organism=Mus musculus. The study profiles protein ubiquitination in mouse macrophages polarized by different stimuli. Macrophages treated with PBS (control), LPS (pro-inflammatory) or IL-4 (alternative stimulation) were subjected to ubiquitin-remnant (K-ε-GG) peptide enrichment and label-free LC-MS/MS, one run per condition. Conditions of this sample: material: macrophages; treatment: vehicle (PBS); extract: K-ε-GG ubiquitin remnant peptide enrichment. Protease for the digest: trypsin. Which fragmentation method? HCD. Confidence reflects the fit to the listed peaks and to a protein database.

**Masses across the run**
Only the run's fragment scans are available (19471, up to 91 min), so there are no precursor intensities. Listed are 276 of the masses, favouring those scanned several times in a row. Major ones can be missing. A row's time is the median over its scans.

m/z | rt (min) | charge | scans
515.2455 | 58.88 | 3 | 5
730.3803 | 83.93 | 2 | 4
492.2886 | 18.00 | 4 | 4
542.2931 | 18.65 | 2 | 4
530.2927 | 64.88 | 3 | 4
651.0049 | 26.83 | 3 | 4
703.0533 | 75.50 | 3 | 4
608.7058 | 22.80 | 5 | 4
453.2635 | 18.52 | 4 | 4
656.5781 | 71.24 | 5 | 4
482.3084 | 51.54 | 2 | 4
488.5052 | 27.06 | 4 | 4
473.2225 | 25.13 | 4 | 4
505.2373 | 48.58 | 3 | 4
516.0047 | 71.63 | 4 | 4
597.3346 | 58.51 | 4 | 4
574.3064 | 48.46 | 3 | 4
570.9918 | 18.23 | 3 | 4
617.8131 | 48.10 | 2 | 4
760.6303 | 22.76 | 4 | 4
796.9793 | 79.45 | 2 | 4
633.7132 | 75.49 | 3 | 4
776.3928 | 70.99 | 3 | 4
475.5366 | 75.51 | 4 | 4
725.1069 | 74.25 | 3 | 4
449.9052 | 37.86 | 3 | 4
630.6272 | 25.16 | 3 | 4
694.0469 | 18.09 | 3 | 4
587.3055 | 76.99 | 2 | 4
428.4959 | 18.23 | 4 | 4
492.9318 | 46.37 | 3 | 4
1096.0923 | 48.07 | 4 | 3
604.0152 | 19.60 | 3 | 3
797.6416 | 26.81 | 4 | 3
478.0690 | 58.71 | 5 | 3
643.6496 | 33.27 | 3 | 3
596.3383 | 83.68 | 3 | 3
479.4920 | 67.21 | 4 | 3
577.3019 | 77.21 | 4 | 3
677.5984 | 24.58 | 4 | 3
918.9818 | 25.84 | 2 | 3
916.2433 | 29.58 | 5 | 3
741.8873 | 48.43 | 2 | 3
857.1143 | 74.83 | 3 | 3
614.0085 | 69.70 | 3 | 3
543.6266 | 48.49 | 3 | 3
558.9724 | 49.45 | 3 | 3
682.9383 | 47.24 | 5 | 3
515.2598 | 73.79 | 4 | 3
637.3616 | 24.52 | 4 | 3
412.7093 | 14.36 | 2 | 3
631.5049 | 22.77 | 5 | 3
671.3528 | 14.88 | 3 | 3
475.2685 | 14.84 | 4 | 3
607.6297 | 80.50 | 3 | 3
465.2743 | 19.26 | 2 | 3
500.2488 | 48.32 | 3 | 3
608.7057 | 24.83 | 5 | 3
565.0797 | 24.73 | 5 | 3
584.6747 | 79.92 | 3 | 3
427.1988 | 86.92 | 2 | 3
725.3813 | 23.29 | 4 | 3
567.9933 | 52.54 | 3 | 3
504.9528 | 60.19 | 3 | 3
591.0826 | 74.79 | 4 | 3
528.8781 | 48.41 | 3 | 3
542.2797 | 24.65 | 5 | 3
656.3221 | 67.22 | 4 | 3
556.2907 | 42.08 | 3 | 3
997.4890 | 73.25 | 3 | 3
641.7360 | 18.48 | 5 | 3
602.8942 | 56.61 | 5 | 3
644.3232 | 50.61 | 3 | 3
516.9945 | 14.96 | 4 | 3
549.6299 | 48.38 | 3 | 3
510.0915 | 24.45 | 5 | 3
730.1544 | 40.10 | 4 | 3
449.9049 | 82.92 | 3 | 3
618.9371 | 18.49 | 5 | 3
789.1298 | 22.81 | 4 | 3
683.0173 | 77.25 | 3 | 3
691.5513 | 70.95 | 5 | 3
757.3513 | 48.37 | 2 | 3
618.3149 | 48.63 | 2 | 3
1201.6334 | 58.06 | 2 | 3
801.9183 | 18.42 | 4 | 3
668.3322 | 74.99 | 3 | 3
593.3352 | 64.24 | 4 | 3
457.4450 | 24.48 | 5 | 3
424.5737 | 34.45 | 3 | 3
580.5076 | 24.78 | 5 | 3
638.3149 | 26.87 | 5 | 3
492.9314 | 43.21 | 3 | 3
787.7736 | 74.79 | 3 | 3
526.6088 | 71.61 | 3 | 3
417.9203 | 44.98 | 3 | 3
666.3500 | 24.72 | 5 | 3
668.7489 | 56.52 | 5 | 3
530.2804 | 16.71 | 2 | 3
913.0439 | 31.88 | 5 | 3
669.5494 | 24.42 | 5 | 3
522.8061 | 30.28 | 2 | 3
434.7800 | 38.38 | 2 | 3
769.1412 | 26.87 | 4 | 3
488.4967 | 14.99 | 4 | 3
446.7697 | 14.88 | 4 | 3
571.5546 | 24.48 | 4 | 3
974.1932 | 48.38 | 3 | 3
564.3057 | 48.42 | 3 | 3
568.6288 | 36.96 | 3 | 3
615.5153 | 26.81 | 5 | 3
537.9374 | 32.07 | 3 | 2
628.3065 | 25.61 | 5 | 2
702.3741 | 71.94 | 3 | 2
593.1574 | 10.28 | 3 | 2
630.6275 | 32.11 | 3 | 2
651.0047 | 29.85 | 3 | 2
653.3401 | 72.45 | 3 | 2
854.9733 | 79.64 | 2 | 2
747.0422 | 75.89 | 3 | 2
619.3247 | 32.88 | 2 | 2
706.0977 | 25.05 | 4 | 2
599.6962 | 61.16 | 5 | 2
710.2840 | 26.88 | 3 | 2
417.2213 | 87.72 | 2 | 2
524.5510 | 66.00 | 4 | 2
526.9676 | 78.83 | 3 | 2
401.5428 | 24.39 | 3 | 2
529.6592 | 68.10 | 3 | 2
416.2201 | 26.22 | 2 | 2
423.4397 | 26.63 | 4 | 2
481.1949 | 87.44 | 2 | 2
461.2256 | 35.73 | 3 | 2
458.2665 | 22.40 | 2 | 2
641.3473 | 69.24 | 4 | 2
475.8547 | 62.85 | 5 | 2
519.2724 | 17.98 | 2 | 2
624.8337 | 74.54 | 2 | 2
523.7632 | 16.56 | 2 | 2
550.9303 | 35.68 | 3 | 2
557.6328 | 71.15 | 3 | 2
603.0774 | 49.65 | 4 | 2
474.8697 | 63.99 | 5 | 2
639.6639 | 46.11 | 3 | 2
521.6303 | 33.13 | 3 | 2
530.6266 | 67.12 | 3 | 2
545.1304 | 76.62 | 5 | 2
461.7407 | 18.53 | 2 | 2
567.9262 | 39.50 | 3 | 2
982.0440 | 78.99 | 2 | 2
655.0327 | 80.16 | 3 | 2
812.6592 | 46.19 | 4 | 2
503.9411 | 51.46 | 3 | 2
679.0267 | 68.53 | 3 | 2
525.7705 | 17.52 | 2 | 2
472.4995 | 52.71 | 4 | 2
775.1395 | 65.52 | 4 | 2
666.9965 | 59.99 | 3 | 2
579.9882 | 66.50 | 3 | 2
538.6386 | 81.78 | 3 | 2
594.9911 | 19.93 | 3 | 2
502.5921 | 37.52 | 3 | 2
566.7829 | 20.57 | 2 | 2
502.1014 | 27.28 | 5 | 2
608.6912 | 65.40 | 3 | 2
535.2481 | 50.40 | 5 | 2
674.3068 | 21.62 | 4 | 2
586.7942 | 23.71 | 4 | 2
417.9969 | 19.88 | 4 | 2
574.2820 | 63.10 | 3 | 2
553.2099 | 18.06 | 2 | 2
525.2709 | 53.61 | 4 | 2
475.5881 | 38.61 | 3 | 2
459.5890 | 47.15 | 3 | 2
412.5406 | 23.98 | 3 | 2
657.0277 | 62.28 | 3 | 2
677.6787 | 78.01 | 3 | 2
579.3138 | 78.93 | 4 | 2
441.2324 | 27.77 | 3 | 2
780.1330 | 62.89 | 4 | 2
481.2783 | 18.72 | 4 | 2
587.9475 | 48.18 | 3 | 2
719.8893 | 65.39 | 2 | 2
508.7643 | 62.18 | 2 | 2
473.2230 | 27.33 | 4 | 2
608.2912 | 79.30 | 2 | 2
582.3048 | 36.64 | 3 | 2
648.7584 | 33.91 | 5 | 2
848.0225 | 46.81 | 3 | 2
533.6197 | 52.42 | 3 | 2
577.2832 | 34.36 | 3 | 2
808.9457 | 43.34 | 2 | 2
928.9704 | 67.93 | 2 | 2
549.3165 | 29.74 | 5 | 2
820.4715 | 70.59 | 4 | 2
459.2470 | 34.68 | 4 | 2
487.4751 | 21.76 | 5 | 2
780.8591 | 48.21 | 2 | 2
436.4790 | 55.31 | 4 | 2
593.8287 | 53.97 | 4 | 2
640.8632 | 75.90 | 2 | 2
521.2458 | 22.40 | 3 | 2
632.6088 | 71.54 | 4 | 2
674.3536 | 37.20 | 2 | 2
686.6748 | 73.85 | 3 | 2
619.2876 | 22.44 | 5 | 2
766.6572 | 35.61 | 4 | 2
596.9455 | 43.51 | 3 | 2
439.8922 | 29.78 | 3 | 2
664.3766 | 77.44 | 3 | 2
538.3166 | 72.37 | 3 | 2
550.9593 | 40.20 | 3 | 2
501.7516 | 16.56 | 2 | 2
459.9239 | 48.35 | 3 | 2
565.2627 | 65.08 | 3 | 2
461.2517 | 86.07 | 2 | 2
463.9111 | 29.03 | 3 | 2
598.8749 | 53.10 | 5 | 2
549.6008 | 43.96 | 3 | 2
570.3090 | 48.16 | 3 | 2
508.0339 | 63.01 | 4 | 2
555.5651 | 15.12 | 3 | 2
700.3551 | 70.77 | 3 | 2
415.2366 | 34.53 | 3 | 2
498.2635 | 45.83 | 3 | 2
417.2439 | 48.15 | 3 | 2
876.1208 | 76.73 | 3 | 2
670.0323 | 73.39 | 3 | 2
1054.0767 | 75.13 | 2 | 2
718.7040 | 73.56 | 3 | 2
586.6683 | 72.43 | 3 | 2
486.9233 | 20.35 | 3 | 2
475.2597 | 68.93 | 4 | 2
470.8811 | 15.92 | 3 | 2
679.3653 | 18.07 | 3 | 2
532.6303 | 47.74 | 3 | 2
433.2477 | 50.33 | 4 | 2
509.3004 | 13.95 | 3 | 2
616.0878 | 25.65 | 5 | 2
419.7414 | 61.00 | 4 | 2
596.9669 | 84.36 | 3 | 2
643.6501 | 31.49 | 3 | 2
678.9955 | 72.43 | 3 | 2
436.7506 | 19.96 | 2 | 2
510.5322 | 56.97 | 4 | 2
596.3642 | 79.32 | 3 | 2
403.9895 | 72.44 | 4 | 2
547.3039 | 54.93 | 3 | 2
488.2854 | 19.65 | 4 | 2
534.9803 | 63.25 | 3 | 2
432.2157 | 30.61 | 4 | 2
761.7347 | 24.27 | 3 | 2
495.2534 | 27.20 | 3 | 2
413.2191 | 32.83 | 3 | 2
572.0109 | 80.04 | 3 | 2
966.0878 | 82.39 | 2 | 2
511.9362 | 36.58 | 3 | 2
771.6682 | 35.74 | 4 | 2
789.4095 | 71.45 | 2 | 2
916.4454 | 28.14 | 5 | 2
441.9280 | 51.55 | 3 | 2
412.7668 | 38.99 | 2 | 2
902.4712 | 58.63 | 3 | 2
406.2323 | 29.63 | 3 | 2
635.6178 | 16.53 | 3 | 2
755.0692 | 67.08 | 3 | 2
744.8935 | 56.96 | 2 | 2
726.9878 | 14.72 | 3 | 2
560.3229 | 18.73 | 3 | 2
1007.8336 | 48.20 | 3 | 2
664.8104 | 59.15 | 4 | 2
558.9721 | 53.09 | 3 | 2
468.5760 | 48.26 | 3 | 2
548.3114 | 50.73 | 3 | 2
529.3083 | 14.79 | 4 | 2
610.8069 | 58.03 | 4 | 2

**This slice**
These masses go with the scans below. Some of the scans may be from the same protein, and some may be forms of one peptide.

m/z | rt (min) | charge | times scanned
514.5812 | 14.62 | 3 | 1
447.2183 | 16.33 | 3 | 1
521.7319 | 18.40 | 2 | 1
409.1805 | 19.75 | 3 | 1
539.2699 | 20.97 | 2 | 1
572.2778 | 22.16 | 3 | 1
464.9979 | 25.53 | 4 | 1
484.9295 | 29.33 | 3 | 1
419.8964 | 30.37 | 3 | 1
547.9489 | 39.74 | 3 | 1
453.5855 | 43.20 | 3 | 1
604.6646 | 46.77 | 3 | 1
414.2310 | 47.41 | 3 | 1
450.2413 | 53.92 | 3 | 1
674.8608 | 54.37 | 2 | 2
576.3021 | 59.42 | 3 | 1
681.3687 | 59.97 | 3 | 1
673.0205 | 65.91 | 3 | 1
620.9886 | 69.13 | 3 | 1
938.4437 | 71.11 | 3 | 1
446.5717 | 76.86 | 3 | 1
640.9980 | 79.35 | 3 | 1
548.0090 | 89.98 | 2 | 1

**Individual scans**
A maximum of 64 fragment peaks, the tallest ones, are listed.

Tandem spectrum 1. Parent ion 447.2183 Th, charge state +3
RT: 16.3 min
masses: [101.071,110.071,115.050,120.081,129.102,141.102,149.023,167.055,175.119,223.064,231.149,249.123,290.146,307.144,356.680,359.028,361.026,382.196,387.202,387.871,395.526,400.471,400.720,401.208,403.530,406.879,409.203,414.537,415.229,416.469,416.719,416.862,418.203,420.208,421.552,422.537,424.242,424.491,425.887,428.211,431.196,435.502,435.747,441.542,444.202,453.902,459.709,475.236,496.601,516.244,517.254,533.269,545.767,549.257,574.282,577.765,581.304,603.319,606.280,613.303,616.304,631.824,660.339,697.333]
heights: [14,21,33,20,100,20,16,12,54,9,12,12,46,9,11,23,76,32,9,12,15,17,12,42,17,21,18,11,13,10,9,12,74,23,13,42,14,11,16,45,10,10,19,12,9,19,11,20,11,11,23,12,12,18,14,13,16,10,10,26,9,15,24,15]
Top hit: KFEQM[+15.9949]K[+114.0429]QDR [almost certain]
Protein: Polyadenylate-binding protein 1 (Pabpc1, P29341)
Fragment ions: imm(Q) = 101.071, imm(F) = 120.081, y1+ = 175.119, y2+ = 290.146, b3-H2O+ = 387.202, y3+ = 418.203, p-CH4SO+++ = 425.887, p-NH3+++ = 441.542, y6-NH3++ = 459.709, b4-NH3+ = 516.244, b4+ = 533.269, y8++ = 606.280, b5-CH4SO+ = 616.304, y4+ = 660.339

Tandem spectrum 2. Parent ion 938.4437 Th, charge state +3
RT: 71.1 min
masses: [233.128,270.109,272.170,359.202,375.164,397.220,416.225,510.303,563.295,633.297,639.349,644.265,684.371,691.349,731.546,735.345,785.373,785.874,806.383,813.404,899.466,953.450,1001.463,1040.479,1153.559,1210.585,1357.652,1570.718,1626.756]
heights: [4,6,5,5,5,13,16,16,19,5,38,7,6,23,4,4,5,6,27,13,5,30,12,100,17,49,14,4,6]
Top hit: SSPGK[+114.0429]IEPYNGPDFGISFDQFGSPR [almost certain]
Protein: Protein phosphatase 1 regulatory subunit 3B (Ppp1r3b, Q8C767)
Fragment ions: int(GPD) = 270.109, y2+ = 272.170, y3+ = 359.202, int(PYN) = 375.164, int(PGK[+114.0429]) = 397.220, y4+ = 416.225, int(PGK[+114.0429]I) = 510.303, y5+ = 563.295, int(PGK[+114.0429]IE) = 639.349, int(PYNGPD) = 644.265, b6+ = 684.371, y6+ = 691.349, y14++ = 785.373, y14++ iso1 = 785.874, y7+ = 806.383, b7+ = 813.404, y8+ = 953.450, y9+ = 1040.479, y10+ = 1153.559, y11+ = 1210.585, y12+ = 1357.652, y15+ = 1626.756

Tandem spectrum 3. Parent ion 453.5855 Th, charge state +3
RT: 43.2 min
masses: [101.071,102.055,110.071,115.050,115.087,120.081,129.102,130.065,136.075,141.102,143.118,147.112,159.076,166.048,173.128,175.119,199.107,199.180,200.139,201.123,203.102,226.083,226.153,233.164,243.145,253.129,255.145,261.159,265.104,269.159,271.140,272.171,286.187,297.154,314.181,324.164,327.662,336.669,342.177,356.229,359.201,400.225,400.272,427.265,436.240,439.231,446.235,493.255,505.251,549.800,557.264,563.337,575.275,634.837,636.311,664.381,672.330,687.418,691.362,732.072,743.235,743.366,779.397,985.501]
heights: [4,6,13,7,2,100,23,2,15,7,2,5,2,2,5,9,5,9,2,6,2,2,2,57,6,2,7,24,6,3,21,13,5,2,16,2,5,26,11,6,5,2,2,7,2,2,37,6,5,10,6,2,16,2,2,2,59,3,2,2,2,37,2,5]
Top hit: FLIK[+114.0429]APESSPR [almost certain]
Protein: U3 small nucleolar RNA-associated protein 14 homolog B (Utp14b, Q6EJB6)
Fragment ions: imm(E) = 102.055, imm(F) = 120.081, y1+ = 175.119, a2+ = 233.164, b2-H2O+ = 243.145, y2-NH3+ = 255.145, b2+ = 261.159, y2+ = 272.171, int(K[+114.0429]A-CO) = 286.187, int(K[+114.0429]A) = 314.181, y6-H2O++ = 327.662, y6++ = 336.669, y3-NH3+ = 342.177, b3-H2O+ = 356.229, y3+ = 359.201, int(IK[+114.0429]A) = 427.265, y4+ = 446.235, y8++ = 493.255, y9++ = 549.800, y5-H2O+ = 557.264, y5+ = 575.275, y6+ = 672.330, b5+ = 687.418, y7+ = 743.366, y8+ = 985.501

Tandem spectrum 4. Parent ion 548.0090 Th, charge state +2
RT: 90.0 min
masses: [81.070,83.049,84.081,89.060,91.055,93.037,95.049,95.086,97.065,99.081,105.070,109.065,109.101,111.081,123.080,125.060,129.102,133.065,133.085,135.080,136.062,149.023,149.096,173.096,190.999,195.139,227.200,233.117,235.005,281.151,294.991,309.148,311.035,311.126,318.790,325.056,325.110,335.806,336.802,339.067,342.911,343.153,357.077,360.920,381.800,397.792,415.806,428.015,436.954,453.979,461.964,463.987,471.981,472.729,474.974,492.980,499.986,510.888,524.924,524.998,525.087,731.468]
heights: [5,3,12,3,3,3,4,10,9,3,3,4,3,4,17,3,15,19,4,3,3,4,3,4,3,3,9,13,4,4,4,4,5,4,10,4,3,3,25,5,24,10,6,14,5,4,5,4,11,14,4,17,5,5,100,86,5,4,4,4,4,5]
Top hit: no peptide assigned

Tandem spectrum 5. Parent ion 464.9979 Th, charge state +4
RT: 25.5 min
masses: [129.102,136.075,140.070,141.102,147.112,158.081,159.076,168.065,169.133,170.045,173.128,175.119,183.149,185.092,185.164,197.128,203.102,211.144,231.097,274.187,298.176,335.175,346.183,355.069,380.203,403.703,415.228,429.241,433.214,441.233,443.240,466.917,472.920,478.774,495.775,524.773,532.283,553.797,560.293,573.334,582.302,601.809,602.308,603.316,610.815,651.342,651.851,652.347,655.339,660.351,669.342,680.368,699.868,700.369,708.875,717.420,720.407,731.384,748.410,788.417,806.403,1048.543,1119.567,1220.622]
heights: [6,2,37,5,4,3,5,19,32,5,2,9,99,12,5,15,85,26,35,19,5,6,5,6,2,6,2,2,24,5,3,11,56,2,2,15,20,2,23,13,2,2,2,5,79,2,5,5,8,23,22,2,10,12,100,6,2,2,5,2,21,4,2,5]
Top hit: TEPIPVTAK[+114.0429]HHVSGNR [almost certain]
Protein: Mitochondrial peptide methionine sulfoxide reductase (Msra, Q9D6Y7)
Fragment ions: int(PV-CO) = 169.133, y1+ = 175.119, int(PI-CO) = 183.149, int(PV) = 197.128, a2+ = 203.102, int(PI) = 211.144, b2+ = 231.097, int(PVT) = 298.176, y6++ = 335.175, y3+ = 346.183, int(K[+114.0429]H) = 380.203, y7++ = 403.703, int(TAK[+114.0429]) = 415.228, y4+ = 433.214, b4+ = 441.233, y12+++ = 472.920, y8++ = 524.773, y5+ = 532.283, y9++ = 560.293, y10-H2O++ = 601.809, y10-NH3++ = 602.308, y10++ = 610.815, y11++ = 660.351, y6+ = 669.342, y12-H2O++ = 699.868, y12-NH3++ = 700.369, y12++ = 708.875, int(PVTAK[+114.0429]H) = 748.410, y7+ = 806.403, y8+ = 1048.543, y9+ = 1119.567, y10+ = 1220.622

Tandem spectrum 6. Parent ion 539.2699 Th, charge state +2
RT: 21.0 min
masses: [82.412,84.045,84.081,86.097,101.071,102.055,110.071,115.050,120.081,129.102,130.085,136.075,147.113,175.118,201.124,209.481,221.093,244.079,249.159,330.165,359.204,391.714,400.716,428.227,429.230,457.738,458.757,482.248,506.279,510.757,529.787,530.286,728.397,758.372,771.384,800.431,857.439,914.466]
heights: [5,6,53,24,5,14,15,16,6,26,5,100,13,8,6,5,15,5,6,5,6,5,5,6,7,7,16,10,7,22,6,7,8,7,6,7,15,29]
Top hit: YGEK[+114.0429]RPVD [highly likely]
Protein: Ubiquitin-conjugating enzyme E2 L3 (Ube2l3, P68037)
Fragment ions: imm(E-H2O) = 84.045, imm(E) = 102.055, imm(Y) = 136.075, b2+ = 221.093, y3+ = 330.165, y6++ = 429.230, y7++ = 457.738, y5+ = 728.397, y6+ = 857.439, y7+ = 914.466

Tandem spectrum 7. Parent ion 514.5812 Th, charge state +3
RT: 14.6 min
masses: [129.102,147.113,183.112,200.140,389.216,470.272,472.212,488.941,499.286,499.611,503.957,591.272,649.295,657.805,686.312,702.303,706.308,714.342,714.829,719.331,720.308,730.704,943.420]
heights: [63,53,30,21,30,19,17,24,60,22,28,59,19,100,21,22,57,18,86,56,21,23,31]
Top hit: LNK[+114.0429]ESHQSDNQK [almost certain]
Protein: U3 small nucleolar RNA-associated protein 14 homolog B (Utp14b, Q6EJB6)
Fragment ions: y1-H2O+ = 129.102, y1+ = 147.113, a2+ = 200.140, y3+ = 389.216, b3+ = 470.272, y8++ = 472.212, y5+ = 591.272, y10-NH3++ = 649.295, y10++ = 657.805, y6-NH3+ = 702.303, y11-NH3++ = 706.308, y11++ = 714.829, y6+ = 719.331, y8+ = 943.420

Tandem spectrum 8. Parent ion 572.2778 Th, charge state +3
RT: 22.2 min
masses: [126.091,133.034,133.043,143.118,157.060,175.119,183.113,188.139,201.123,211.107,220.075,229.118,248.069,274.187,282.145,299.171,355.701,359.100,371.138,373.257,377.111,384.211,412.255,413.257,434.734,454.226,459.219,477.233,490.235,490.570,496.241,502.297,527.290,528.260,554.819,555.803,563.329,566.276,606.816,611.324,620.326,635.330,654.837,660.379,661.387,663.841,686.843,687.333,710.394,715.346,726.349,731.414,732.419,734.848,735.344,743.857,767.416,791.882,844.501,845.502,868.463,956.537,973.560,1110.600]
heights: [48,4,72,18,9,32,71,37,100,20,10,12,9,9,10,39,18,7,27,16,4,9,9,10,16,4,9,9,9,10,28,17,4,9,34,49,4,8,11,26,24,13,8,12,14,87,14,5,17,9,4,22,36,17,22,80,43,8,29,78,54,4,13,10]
Top hit: EVC[+57.0215]SEK[+114.0429]TGHAEVVR [almost certain]
Protein: Mitochondrial peptide methionine sulfoxide reductase (Msra, Q9D6Y7)
Fragment ions: imm(C(cam)) = 133.043, y1+ = 175.119, a2+ = 201.123, b2-H2O+ = 211.107, int(C[+57.0215]S-CO) = 220.075, b2+ = 229.118, int(C[+57.0215]S) = 248.069, y2+ = 274.187, y6++ = 355.701, int(C[+57.0215]SE-H2O) = 359.100, b3-H2O+ = 371.138, y3+ = 373.257, int(C[+57.0215]SE) = 377.111, y7++ = 384.211, y8++ = 434.734, int(SEK[+114.0429]) = 459.219, y12+++ = 496.241, y4+ = 502.297, y9++ = 555.803, p-H2O+++ = 566.276, y10-H2O++ = 611.324, y10++ = 620.326, y11-H2O++ = 654.837, y11++ = 663.841, y6+ = 710.394, y12-H2O++ = 734.848, y12-NH3++ = 735.344, y12++ = 743.857, y7+ = 767.416, y8+ = 868.463, y9+ = 1110.600

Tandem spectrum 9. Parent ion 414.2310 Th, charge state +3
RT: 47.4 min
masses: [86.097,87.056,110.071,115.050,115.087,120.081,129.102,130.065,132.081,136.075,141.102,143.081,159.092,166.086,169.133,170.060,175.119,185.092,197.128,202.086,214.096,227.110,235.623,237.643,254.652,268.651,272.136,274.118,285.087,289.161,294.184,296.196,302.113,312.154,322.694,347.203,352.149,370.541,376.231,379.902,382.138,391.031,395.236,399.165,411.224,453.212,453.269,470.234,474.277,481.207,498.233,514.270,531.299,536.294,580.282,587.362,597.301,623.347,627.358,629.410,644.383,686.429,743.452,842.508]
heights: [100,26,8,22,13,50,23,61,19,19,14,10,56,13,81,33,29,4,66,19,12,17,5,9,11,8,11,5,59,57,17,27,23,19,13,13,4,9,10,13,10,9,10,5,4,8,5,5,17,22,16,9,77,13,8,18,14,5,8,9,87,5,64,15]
Top hit: WDPVVLK[+114.0429]NR [almost certain]
Protein: U3 small nucleolar RNA-associated protein 14 homolog B (Utp14b, Q6EJB6)
Fragment ions: imm(L/I) = 86.097, imm(N) = 87.056, imm(W) = 159.092, int(PV-CO) = 169.133, y1+ = 175.119, int(PV) = 197.128, y2-NH3+ = 272.136, a2+ = 274.118, y2+ = 289.161, int(PVV) = 296.196, b2+ = 302.113, int(DPV) = 312.154, y4++ = 322.694, b3+ = 399.165, int(DPVV) = 411.224, b4+ = 498.233, y3-NH3+ = 514.270, y3+ = 531.299, b5+ = 597.301, y4-NH3+ = 627.358, y4+ = 644.383, y5+ = 743.452

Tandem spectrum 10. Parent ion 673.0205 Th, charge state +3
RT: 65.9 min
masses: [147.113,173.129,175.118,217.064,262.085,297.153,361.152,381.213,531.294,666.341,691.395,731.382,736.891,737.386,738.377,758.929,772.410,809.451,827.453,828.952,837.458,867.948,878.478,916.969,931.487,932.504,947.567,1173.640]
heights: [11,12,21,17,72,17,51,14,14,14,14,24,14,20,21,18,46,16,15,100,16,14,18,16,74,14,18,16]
Top hit: M[+15.9949]NVLADALK[+114.0429]SINNAEKR [almost certain]
Protein: Small ribosomal subunit protein uS8 (Rps15a, P62245)
Fragment ions: y1+ = 175.118, b2+ = 262.085, b3-CH4SO+ = 297.153, b3+ = 361.152, y6+ = 731.382, y12++ = 736.891, y13++ = 772.410, y14++ = 828.952, y15++ = 878.478, y8+ = 931.487, y9+ = 1173.640

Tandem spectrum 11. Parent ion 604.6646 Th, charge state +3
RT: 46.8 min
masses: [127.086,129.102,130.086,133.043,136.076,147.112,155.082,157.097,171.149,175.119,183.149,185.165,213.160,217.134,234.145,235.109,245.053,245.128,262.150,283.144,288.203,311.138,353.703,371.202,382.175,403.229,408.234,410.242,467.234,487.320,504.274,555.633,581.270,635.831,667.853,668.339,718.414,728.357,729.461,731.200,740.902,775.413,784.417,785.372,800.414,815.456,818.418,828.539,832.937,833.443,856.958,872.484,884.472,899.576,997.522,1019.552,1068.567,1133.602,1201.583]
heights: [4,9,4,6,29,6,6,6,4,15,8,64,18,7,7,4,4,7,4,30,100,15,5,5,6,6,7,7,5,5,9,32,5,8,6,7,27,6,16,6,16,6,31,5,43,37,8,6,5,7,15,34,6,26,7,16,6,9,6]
Top hit: VLSK[+114.0429]HNFGPITTDIR [almost certain]
Protein: Mitochondrial peptide methionine sulfoxide reductase (Msra, Q9D6Y7)
Fragment ions: int(GP-CO) = 127.086, int(GP) = 155.082, y1+ = 175.119, a2+ = 185.165, b2+ = 213.160, y2+ = 288.203, y3+ = 403.229, y7++ = 408.234, int(SK[+114.0429]H) = 467.234, y4+ = 504.274, y11++ = 635.831, y6+ = 718.414, b6-H2O+ = 775.413, y13++ = 800.414, y7+ = 815.456, y14++ = 856.958, y8+ = 872.484, b8+ = 997.522, y9+ = 1019.552, y10+ = 1133.602

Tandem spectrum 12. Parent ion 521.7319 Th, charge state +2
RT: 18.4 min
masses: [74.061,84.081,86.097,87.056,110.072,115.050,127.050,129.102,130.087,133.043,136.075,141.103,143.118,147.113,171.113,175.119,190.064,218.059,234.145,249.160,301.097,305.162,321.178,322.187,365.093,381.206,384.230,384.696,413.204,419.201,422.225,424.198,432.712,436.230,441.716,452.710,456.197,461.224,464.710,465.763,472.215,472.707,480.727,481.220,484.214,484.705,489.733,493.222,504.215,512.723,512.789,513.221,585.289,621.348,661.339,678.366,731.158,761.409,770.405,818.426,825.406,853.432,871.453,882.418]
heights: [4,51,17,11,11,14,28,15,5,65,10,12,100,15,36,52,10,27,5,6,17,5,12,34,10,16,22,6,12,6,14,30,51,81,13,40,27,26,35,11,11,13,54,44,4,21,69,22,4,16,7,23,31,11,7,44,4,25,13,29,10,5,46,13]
Top hit: C[+57.0215]GM[+15.9949]K[+114.0429]NFR [almost certain]
Protein: Ubiquitin-conjugating enzyme E2 L3 (Ube2l3, P68037)
Fragment ions: imm(N) = 87.056, a1+ = 133.043, y1+ = 175.119, a2+ = 190.064, b2+ = 218.059, b3-CH4SO+ = 301.097, y2-NH3+ = 305.162, y2+ = 322.187, b3+ = 365.093, y5-CH4SO++ = 381.206, y5++ = 413.204, y3-NH3+ = 419.201, y3+ = 436.230, y6++ = 441.716, p-CH4SO++ = 489.733, p-H2O++ = 512.723, p-NH3++ = 513.221, y4-NH3+ = 661.339, y4+ = 678.366, y5-CH4SO+ = 761.409, y6-CH4SO+ = 818.426, y5+ = 825.406, y6+ = 882.418

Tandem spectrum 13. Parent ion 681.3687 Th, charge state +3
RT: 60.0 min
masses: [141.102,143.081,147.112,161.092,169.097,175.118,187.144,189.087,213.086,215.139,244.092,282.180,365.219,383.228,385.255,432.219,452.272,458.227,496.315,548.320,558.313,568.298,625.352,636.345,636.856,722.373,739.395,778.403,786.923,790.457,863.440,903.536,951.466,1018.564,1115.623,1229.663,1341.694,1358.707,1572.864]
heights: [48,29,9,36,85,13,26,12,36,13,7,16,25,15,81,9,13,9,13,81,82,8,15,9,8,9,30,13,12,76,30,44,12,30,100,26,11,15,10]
Top hit: STPAITLENPDIK[+114.0429]YPLR [almost certain]
Protein: NADH-cytochrome b5 reductase 3 (Cyb5r3, Q9DCN2)
Fragment ions: int(PA-CO) = 141.102, a2+ = 161.092, int(PA) = 169.097, y1+ = 175.118, int(IT-CO) = 187.144, b2+ = 189.087, int(PD) = 213.086, int(IT) = 215.139, int(EN) = 244.092, int(PAI) = 282.180, int(TPAI) = 383.228, y3+ = 385.255, y6++ = 452.272, int(TLEN) = 458.227, int(PAITL) = 496.315, y4+ = 548.320, y8++ = 558.313, int(PAITLE) = 625.352, y12-NH3++ = 778.403, y12++ = 786.923, y5+ = 790.457, y6+ = 903.536, y7+ = 1018.564, y8+ = 1115.623, y9+ = 1229.663, y10+ = 1358.707

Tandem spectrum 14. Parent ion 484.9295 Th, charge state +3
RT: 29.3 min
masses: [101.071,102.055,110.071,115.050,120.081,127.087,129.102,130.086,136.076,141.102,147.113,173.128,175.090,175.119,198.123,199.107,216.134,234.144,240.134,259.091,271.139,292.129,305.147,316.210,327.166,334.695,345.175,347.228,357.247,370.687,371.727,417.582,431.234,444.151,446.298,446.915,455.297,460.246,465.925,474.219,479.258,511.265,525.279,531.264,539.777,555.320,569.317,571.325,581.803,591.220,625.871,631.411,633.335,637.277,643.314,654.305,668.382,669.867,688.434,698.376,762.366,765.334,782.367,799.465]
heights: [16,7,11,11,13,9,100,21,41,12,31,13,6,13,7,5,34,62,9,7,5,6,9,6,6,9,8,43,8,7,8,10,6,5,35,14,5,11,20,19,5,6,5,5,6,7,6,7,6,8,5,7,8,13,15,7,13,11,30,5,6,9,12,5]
Top hit: SKEEYQK[+114.0429]VLSK [almost certain]
Protein: Mitochondrial peptide methionine sulfoxide reductase (Msra, Q9D6Y7)
Fragment ions: imm(Q) = 101.071, imm(E) = 102.055, y1-H2O+ = 129.102, y1-NH3+ = 130.086, imm(Y) = 136.076, y1+ = 147.113, b2-H2O+ = 198.123, b2-NH3+ = 199.107, b2+ = 216.134, y2+ = 234.144, int(EE) = 259.091, int(YQ) = 292.129, b3-H2O+ = 327.166, b3+ = 345.175, y3+ = 347.228, y4+ = 446.298, int(K[+114.0429]VL) = 455.297, b4+ = 474.219, int(YQK[+114.0429]V) = 633.335, b5+ = 637.277, y5+ = 688.434, b6+ = 765.334, y6-NH3+ = 799.465

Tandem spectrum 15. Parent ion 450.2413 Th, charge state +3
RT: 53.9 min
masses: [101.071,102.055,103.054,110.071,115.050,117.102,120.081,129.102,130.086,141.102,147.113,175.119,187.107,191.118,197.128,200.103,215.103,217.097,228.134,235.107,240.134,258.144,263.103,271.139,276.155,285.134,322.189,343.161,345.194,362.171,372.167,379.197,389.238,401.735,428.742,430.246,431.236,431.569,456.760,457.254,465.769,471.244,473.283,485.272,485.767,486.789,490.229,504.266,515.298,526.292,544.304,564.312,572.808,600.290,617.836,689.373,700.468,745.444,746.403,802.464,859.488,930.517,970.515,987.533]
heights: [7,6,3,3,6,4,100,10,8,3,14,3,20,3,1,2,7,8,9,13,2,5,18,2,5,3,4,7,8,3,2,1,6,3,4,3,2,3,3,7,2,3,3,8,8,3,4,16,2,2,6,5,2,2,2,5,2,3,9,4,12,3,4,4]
Top hit: FDVQLK[+114.0429]DLEK [almost certain]
Protein: Small ribosomal subunit protein uS8 (Rps15a, P62245)
Fragment ions: imm(Q) = 101.071, imm(E) = 102.055, imm(F) = 120.081, y1-H2O+ = 129.102, y1-NH3+ = 130.086, y1+ = 147.113, int(DV-CO) = 187.107, int(DV) = 215.103, int(VQ) = 228.134, a2+ = 235.107, y2-H2O+ = 258.144, b2+ = 263.103, y2+ = 276.155, int(DVQ) = 343.161, b3+ = 362.171, y3+ = 389.238, y6++ = 430.246, y7-H2O++ = 485.272, y7-NH3++ = 485.767, b4+ = 490.229, y4+ = 504.266, y5+ = 746.403, y6+ = 859.488, y7-NH3+ = 970.515

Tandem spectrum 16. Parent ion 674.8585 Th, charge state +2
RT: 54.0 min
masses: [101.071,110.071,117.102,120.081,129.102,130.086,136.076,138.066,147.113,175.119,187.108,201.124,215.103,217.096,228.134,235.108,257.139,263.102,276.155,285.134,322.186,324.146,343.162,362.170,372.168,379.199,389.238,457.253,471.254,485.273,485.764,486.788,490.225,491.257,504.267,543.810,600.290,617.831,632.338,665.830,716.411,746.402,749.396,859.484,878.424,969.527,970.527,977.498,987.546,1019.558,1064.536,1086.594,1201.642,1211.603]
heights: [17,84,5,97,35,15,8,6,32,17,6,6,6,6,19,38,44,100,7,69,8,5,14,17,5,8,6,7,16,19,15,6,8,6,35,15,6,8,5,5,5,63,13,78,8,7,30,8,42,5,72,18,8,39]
The same neutral mass as scan 15, in a different charge state and at about the same time. Recurring here: scan 15's b3+, b4+, y1+, y2+, y3+, y4+, y5+ and y6+.
Top hit: FDVQLK[+114.0429]DLEK [almost certain]
Protein: Small ribosomal subunit protein uS8 (Rps15a, P62245)
Fragment ions: imm(Q) = 101.071, imm(F) = 120.081, y1-H2O+ = 129.102, y1-NH3+ = 130.086, y1+ = 147.113, int(DV-CO) = 187.108, int(DV) = 215.103, int(VQ) = 228.134, a2+ = 235.108, b2+ = 263.102, y2+ = 276.155, int(DVQ) = 343.162, b3+ = 362.170, y3+ = 389.238, int(LK[+114.0429]D) = 471.254, y7-H2O++ = 485.273, y7-NH3++ = 485.764, b4+ = 490.225, y4+ = 504.267, y8++ = 543.810, y5+ = 746.402, y6+ = 859.484, y7-H2O+ = 969.527, y7-NH3+ = 970.527, y7+ = 987.546, y9+ = 1201.642

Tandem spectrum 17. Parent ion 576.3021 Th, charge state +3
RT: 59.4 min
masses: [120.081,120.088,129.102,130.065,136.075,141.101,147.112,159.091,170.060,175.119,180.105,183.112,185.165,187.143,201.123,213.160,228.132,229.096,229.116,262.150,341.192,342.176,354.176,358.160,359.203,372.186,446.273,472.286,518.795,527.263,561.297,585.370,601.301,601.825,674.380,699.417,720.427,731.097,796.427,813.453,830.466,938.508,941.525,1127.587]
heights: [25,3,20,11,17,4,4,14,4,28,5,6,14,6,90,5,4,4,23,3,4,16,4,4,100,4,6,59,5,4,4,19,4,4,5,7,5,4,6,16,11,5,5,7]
Top hit: DLEK[+114.0429]WQNNLLPSR [almost certain]
Protein: Small ribosomal subunit protein uS8 (Rps15a, P62245)
Fragment ions: imm(W) = 159.091, y1+ = 175.119, y3++ = 180.105, a2+ = 201.123, y4-NH3++ = 228.132, b2+ = 229.116, y2+ = 262.150, y3-H2O+ = 341.192, y3-NH3+ = 342.176, int(EK[+114.0429]-H2O) = 354.176, b3+ = 358.160, y3+ = 359.203, int(EK[+114.0429]) = 372.186, y4+ = 472.286, y5+ = 585.370, y6+ = 699.417, y7-NH3+ = 796.427, y7+ = 813.453, y9+ = 1127.587

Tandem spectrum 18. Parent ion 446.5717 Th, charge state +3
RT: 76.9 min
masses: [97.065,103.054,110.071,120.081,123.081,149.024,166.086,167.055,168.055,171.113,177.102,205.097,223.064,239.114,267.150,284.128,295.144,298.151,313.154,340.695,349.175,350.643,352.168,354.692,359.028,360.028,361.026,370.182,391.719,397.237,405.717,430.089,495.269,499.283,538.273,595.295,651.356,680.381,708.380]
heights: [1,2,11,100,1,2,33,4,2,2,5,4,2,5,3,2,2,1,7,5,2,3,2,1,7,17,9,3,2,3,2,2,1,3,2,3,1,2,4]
Top hit: HTGGK[+114.0429]ILGFFF [almost certain]
Protein: Small ribosomal subunit protein uS8 (Rps15a, P62245)
Fragment ions: imm(H) = 110.071, imm(F) = 120.081, y1+ = 166.086, int(LG) = 171.113, int(GF-CO) = 177.102, int(GF) = 205.097, b2+ = 239.114, y2-H2O+ = 295.144, b5++ = 298.151, y2+ = 313.154, int(GFF) = 352.168, b6++ = 354.692, b5+ = 595.295, a6+ = 680.381, b6+ = 708.380

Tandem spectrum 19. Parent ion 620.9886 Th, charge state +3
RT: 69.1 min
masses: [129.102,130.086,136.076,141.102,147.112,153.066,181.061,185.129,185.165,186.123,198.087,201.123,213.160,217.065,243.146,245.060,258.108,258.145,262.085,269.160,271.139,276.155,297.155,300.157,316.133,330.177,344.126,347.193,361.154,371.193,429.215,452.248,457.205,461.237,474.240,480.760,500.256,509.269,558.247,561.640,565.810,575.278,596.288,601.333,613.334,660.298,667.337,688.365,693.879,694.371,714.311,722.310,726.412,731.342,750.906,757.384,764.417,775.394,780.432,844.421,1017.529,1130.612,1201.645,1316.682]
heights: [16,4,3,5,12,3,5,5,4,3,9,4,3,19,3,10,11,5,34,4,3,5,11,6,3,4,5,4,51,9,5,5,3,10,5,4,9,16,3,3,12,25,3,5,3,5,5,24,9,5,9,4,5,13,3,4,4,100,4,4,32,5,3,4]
Relative to scan 10, this peptide measures about 156.10 Da lighter. Shared peaks include that scan's b2+ and b3+. Shifted by that mass, divided by the ion's charge: scan 10's y6+ to 575.278 (y5+ here), y8+ to 775.394 (y7+ here), y9+ to 1017.529 (y8+ here), y13++ to 694.371 (y12++ here), y14++ to 750.906 (y13++ here).
Top hit: M[+15.9949]NVLADALK[+114.0429]SINNAEK [almost certain]
Protein: Small ribosomal subunit protein uS8 (Rps15a, P62245)
Fragment ions: y1-H2O+ = 129.102, y1-NH3+ = 130.086, y1+ = 147.112, int(LA) = 185.129, int(VL-CO) = 185.165, b2-CH4SO+ = 198.087, int(SI) = 201.123, int(VL) = 213.160, b2-NH3+ = 245.060, int(ADA) = 258.108, y2-H2O+ = 258.145, b2+ = 262.085, y2+ = 276.155, b3-CH4SO+ = 297.155, int(LAD) = 300.157, int(K[+114.0429]S) = 330.177, b3-NH3+ = 344.126, y3+ = 347.193, b3+ = 361.154, int(LADA) = 371.193, b4-NH3+ = 457.205, y4+ = 461.237, b4+ = 474.240, y8-H2O++ = 500.256, y8++ = 509.269, y5-NH3+ = 558.247, y9++ = 565.810, y5+ = 575.278, y10++ = 601.333, b6+ = 660.298, b7-CH4SO+ = 667.337, y6+ = 688.365, y12++ = 694.371, b7-NH3+ = 714.311, b7+ = 731.342, y13++ = 750.906, y7-H2O+ = 757.384, y7+ = 775.394, b8+ = 844.421, y8+ = 1017.529, y9+ = 1130.612, y10+ = 1201.645, y11+ = 1316.682

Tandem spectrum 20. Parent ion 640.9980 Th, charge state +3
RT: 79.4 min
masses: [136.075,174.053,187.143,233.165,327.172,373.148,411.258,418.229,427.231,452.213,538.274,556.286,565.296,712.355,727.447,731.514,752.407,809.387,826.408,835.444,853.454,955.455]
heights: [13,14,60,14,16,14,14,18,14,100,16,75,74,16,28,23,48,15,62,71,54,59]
Top hit: LFHGTPVTIENFLSW[+31.9898]K [highly likely]
Protein: RWD domain-containing protein 1 (Rwdd1, Q9CQK7)
Fragment ions: a2+ = 233.165, b6++ = 327.172, int(PVTI) = 411.258, b8-H2O++ = 418.229, b8++ = 427.231, y3+ = 452.213, b5-H2O+ = 538.274, b5+ = 556.286, y4+ = 565.296, b7+ = 752.407, y6-NH3+ = 809.387, y6+ = 826.408, b8-H2O+ = 835.444, b8+ = 853.454, y7+ = 955.455

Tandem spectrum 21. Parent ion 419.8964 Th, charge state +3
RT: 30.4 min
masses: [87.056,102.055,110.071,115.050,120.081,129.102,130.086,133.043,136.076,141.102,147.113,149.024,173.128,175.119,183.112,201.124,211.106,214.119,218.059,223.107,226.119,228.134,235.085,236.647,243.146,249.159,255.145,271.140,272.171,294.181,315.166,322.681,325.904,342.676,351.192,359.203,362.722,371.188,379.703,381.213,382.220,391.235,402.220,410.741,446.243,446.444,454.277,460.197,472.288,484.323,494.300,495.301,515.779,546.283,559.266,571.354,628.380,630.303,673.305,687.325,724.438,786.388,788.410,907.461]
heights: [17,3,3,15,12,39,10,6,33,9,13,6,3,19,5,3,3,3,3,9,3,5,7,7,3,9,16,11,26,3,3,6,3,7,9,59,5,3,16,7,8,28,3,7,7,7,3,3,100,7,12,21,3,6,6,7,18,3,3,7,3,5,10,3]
Top hit: LNK[+114.0429]C[+57.0215]GVISPR [almost certain]
Protein: Small ribosomal subunit protein uS8 (Rps15a, P62245)
Fragment ions: imm(N) = 87.056, imm(C(cam)) = 133.043, int(IS-CO) = 173.128, y1+ = 175.119, int(IS-H2O) = 183.112, int(IS) = 201.124, b2-NH3+ = 211.106, int(C[+57.0215]G) = 218.059, b2+ = 228.134, y4++ = 236.647, y2-NH3+ = 255.145, y2+ = 272.171, y3+ = 359.203, y4-H2O+ = 454.277, int(K[+114.0429]C[+57.0215]G) = 460.197, y4+ = 472.288, y8++ = 515.779, int(K[+114.0429]C[+57.0215]GV) = 559.266, y5+ = 571.354, y6+ = 628.380, b4+ = 630.303, b5+ = 687.325, b6+ = 786.388, y7+ = 788.410

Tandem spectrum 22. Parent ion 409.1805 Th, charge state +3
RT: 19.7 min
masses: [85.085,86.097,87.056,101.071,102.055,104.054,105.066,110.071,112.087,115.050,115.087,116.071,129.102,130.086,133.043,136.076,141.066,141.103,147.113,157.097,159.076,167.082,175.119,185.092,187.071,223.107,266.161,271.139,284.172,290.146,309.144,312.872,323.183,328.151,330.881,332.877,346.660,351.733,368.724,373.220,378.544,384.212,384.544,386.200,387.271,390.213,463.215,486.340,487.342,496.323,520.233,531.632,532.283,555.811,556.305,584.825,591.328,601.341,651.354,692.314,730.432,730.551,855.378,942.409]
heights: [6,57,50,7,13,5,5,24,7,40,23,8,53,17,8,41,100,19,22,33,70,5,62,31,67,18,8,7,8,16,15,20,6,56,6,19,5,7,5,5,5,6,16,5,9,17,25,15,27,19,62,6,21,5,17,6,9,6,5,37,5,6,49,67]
Top hit: ADPSYC[+57.0215]K[+114.0429]DR [almost certain]
Protein: StAR-related lipid transfer protein 9 (Stard9, Q80TF6)
Fragment ions: imm(R-NH3) = 112.087, imm(C(cam)) = 133.043, imm(Y) = 136.076, a2+ = 159.076, y1+ = 175.119, b2+ = 187.071, y2+ = 290.146, y4++ = 346.660, y7++ = 520.233, y3+ = 532.283, y4+ = 692.314, y5+ = 855.378, y6+ = 942.409

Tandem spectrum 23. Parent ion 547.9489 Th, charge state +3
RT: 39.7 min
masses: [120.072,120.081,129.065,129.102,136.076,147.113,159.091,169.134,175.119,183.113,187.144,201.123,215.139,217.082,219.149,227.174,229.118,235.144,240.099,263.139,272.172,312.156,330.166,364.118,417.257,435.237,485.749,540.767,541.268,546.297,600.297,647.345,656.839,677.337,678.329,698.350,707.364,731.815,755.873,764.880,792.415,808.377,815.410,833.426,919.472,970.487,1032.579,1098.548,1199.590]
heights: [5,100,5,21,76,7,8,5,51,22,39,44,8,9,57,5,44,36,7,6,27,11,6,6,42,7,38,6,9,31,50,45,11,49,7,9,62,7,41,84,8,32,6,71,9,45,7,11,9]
Top hit: IDTLTQHWTEK[+114.0429]R [almost certain]
Protein: StAR-related lipid transfer protein 9 (Stard9, Q80TF6)
Fragment ions: imm(W) = 159.091, y1+ = 175.119, int(TL-CO) = 187.144, a2+ = 201.123, int(TL) = 215.139, int(DT) = 217.082, b2+ = 229.118, b3-H2O+ = 312.156, b3+ = 330.166, y2+ = 417.257, y6++ = 485.749, y7-H2O++ = 540.767, y7-NH3++ = 541.268, y3+ = 546.297, y8++ = 600.297, y4+ = 647.345, y9++ = 656.839, y10-H2O++ = 698.350, y10++ = 707.364, y11-H2O++ = 755.873, y11++ = 764.880, y5-H2O+ = 815.410, y5+ = 833.426, y6+ = 970.487, y7+ = 1098.548, y8+ = 1199.590

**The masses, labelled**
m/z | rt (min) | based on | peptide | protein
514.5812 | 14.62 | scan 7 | LNK[+114.0429]ESHQSDNQK | Utp14b
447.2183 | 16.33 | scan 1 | KFEQM[+15.9949]K[+114.0429]QDR | Pabpc1
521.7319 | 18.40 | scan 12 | C[+57.0215]GM[+15.9949]K[+114.0429]NFR | Ube2l3
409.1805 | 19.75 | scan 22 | ADPSYC[+57.0215]K[+114.0429]DR | Stard9
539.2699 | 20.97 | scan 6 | YGEK[+114.0429]RPVD | Ube2l3
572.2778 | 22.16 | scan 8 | EVC[+57.0215]SEK[+114.0429]TGHAEVVR | Msra
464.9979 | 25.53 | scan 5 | TEPIPVTAK[+114.0429]HHVSGNR | Msra
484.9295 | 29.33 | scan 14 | SKEEYQK[+114.0429]VLSK | Msra
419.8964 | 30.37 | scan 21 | LNK[+114.0429]C[+57.0215]GVISPR | Rps15a
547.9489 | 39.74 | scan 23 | IDTLTQHWTEK[+114.0429]R | Stard9
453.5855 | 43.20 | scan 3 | FLIK[+114.0429]APESSPR | Utp14b
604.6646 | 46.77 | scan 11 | VLSK[+114.0429]HNFGPITTDIR | Msra
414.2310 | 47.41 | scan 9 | WDPVVLK[+114.0429]NR | Utp14b
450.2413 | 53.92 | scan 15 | FDVQLK[+114.0429]DLEK | Rps15a
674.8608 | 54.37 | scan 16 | FDVQLK[+114.0429]DLEK | Rps15a
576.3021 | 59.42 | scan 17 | DLEK[+114.0429]WQNNLLPSR | Rps15a
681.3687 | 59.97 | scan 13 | STPAITLENPDIK[+114.0429]YPLR | Cyb5r3
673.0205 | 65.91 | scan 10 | M[+15.9949]NVLADALK[+114.0429]SINNAEKR | Rps15a
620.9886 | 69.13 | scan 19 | M[+15.9949]NVLADALK[+114.0429]SINNAEK | Rps15a
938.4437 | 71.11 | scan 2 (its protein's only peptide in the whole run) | SSPGK[+114.0429]IEPYNGPDFGISFDQFGSPR | Ppp1r3b (rests on one peptide)
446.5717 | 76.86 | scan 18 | HTGGK[+114.0429]ILGFFF | Rps15a
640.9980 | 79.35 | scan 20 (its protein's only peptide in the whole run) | LFHGTPVTIENFLSW[+31.9898]K | Rwdd1 (rests on one peptide)
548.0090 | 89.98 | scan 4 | no label | -

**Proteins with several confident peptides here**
- Scans 3, 7 and 9: 3 peptides of U3 small nucleolar RNA-associated protein 14 homolog B (Utp14b, Q6EJB6). These scans cover residues 143-151, 452-463 and 633-643 of its 756 residues.
- Scans 5, 8, 11 and 14: 4 peptides of Mitochondrial peptide methionine sulfoxide reductase (Msra, Q9D6Y7). These scans cover residues 39-54, 105-118 and 173-194 of its 233 residues.
- Scans 6 and 12: 2 peptides of Ubiquitin-conjugating enzyme E2 L3 (Ube2l3, P68037). These scans cover residues 17-23 and 147-154 of its 154 residues.
- Scans 10, 15, 16, 17, 18, 19 and 21: 6 peptides of Small ribosomal subunit protein uS8 (Rps15a, P62245). These scans cover residues 4-20, 69-97 and 120-130 of its 130 residues.
- Scans 22 and 23: 2 peptides of StAR-related lipid transfer protein 9 (Stard9, Q80TF6). These scans cover residues 260-268 and 419-430 of its 4561 residues.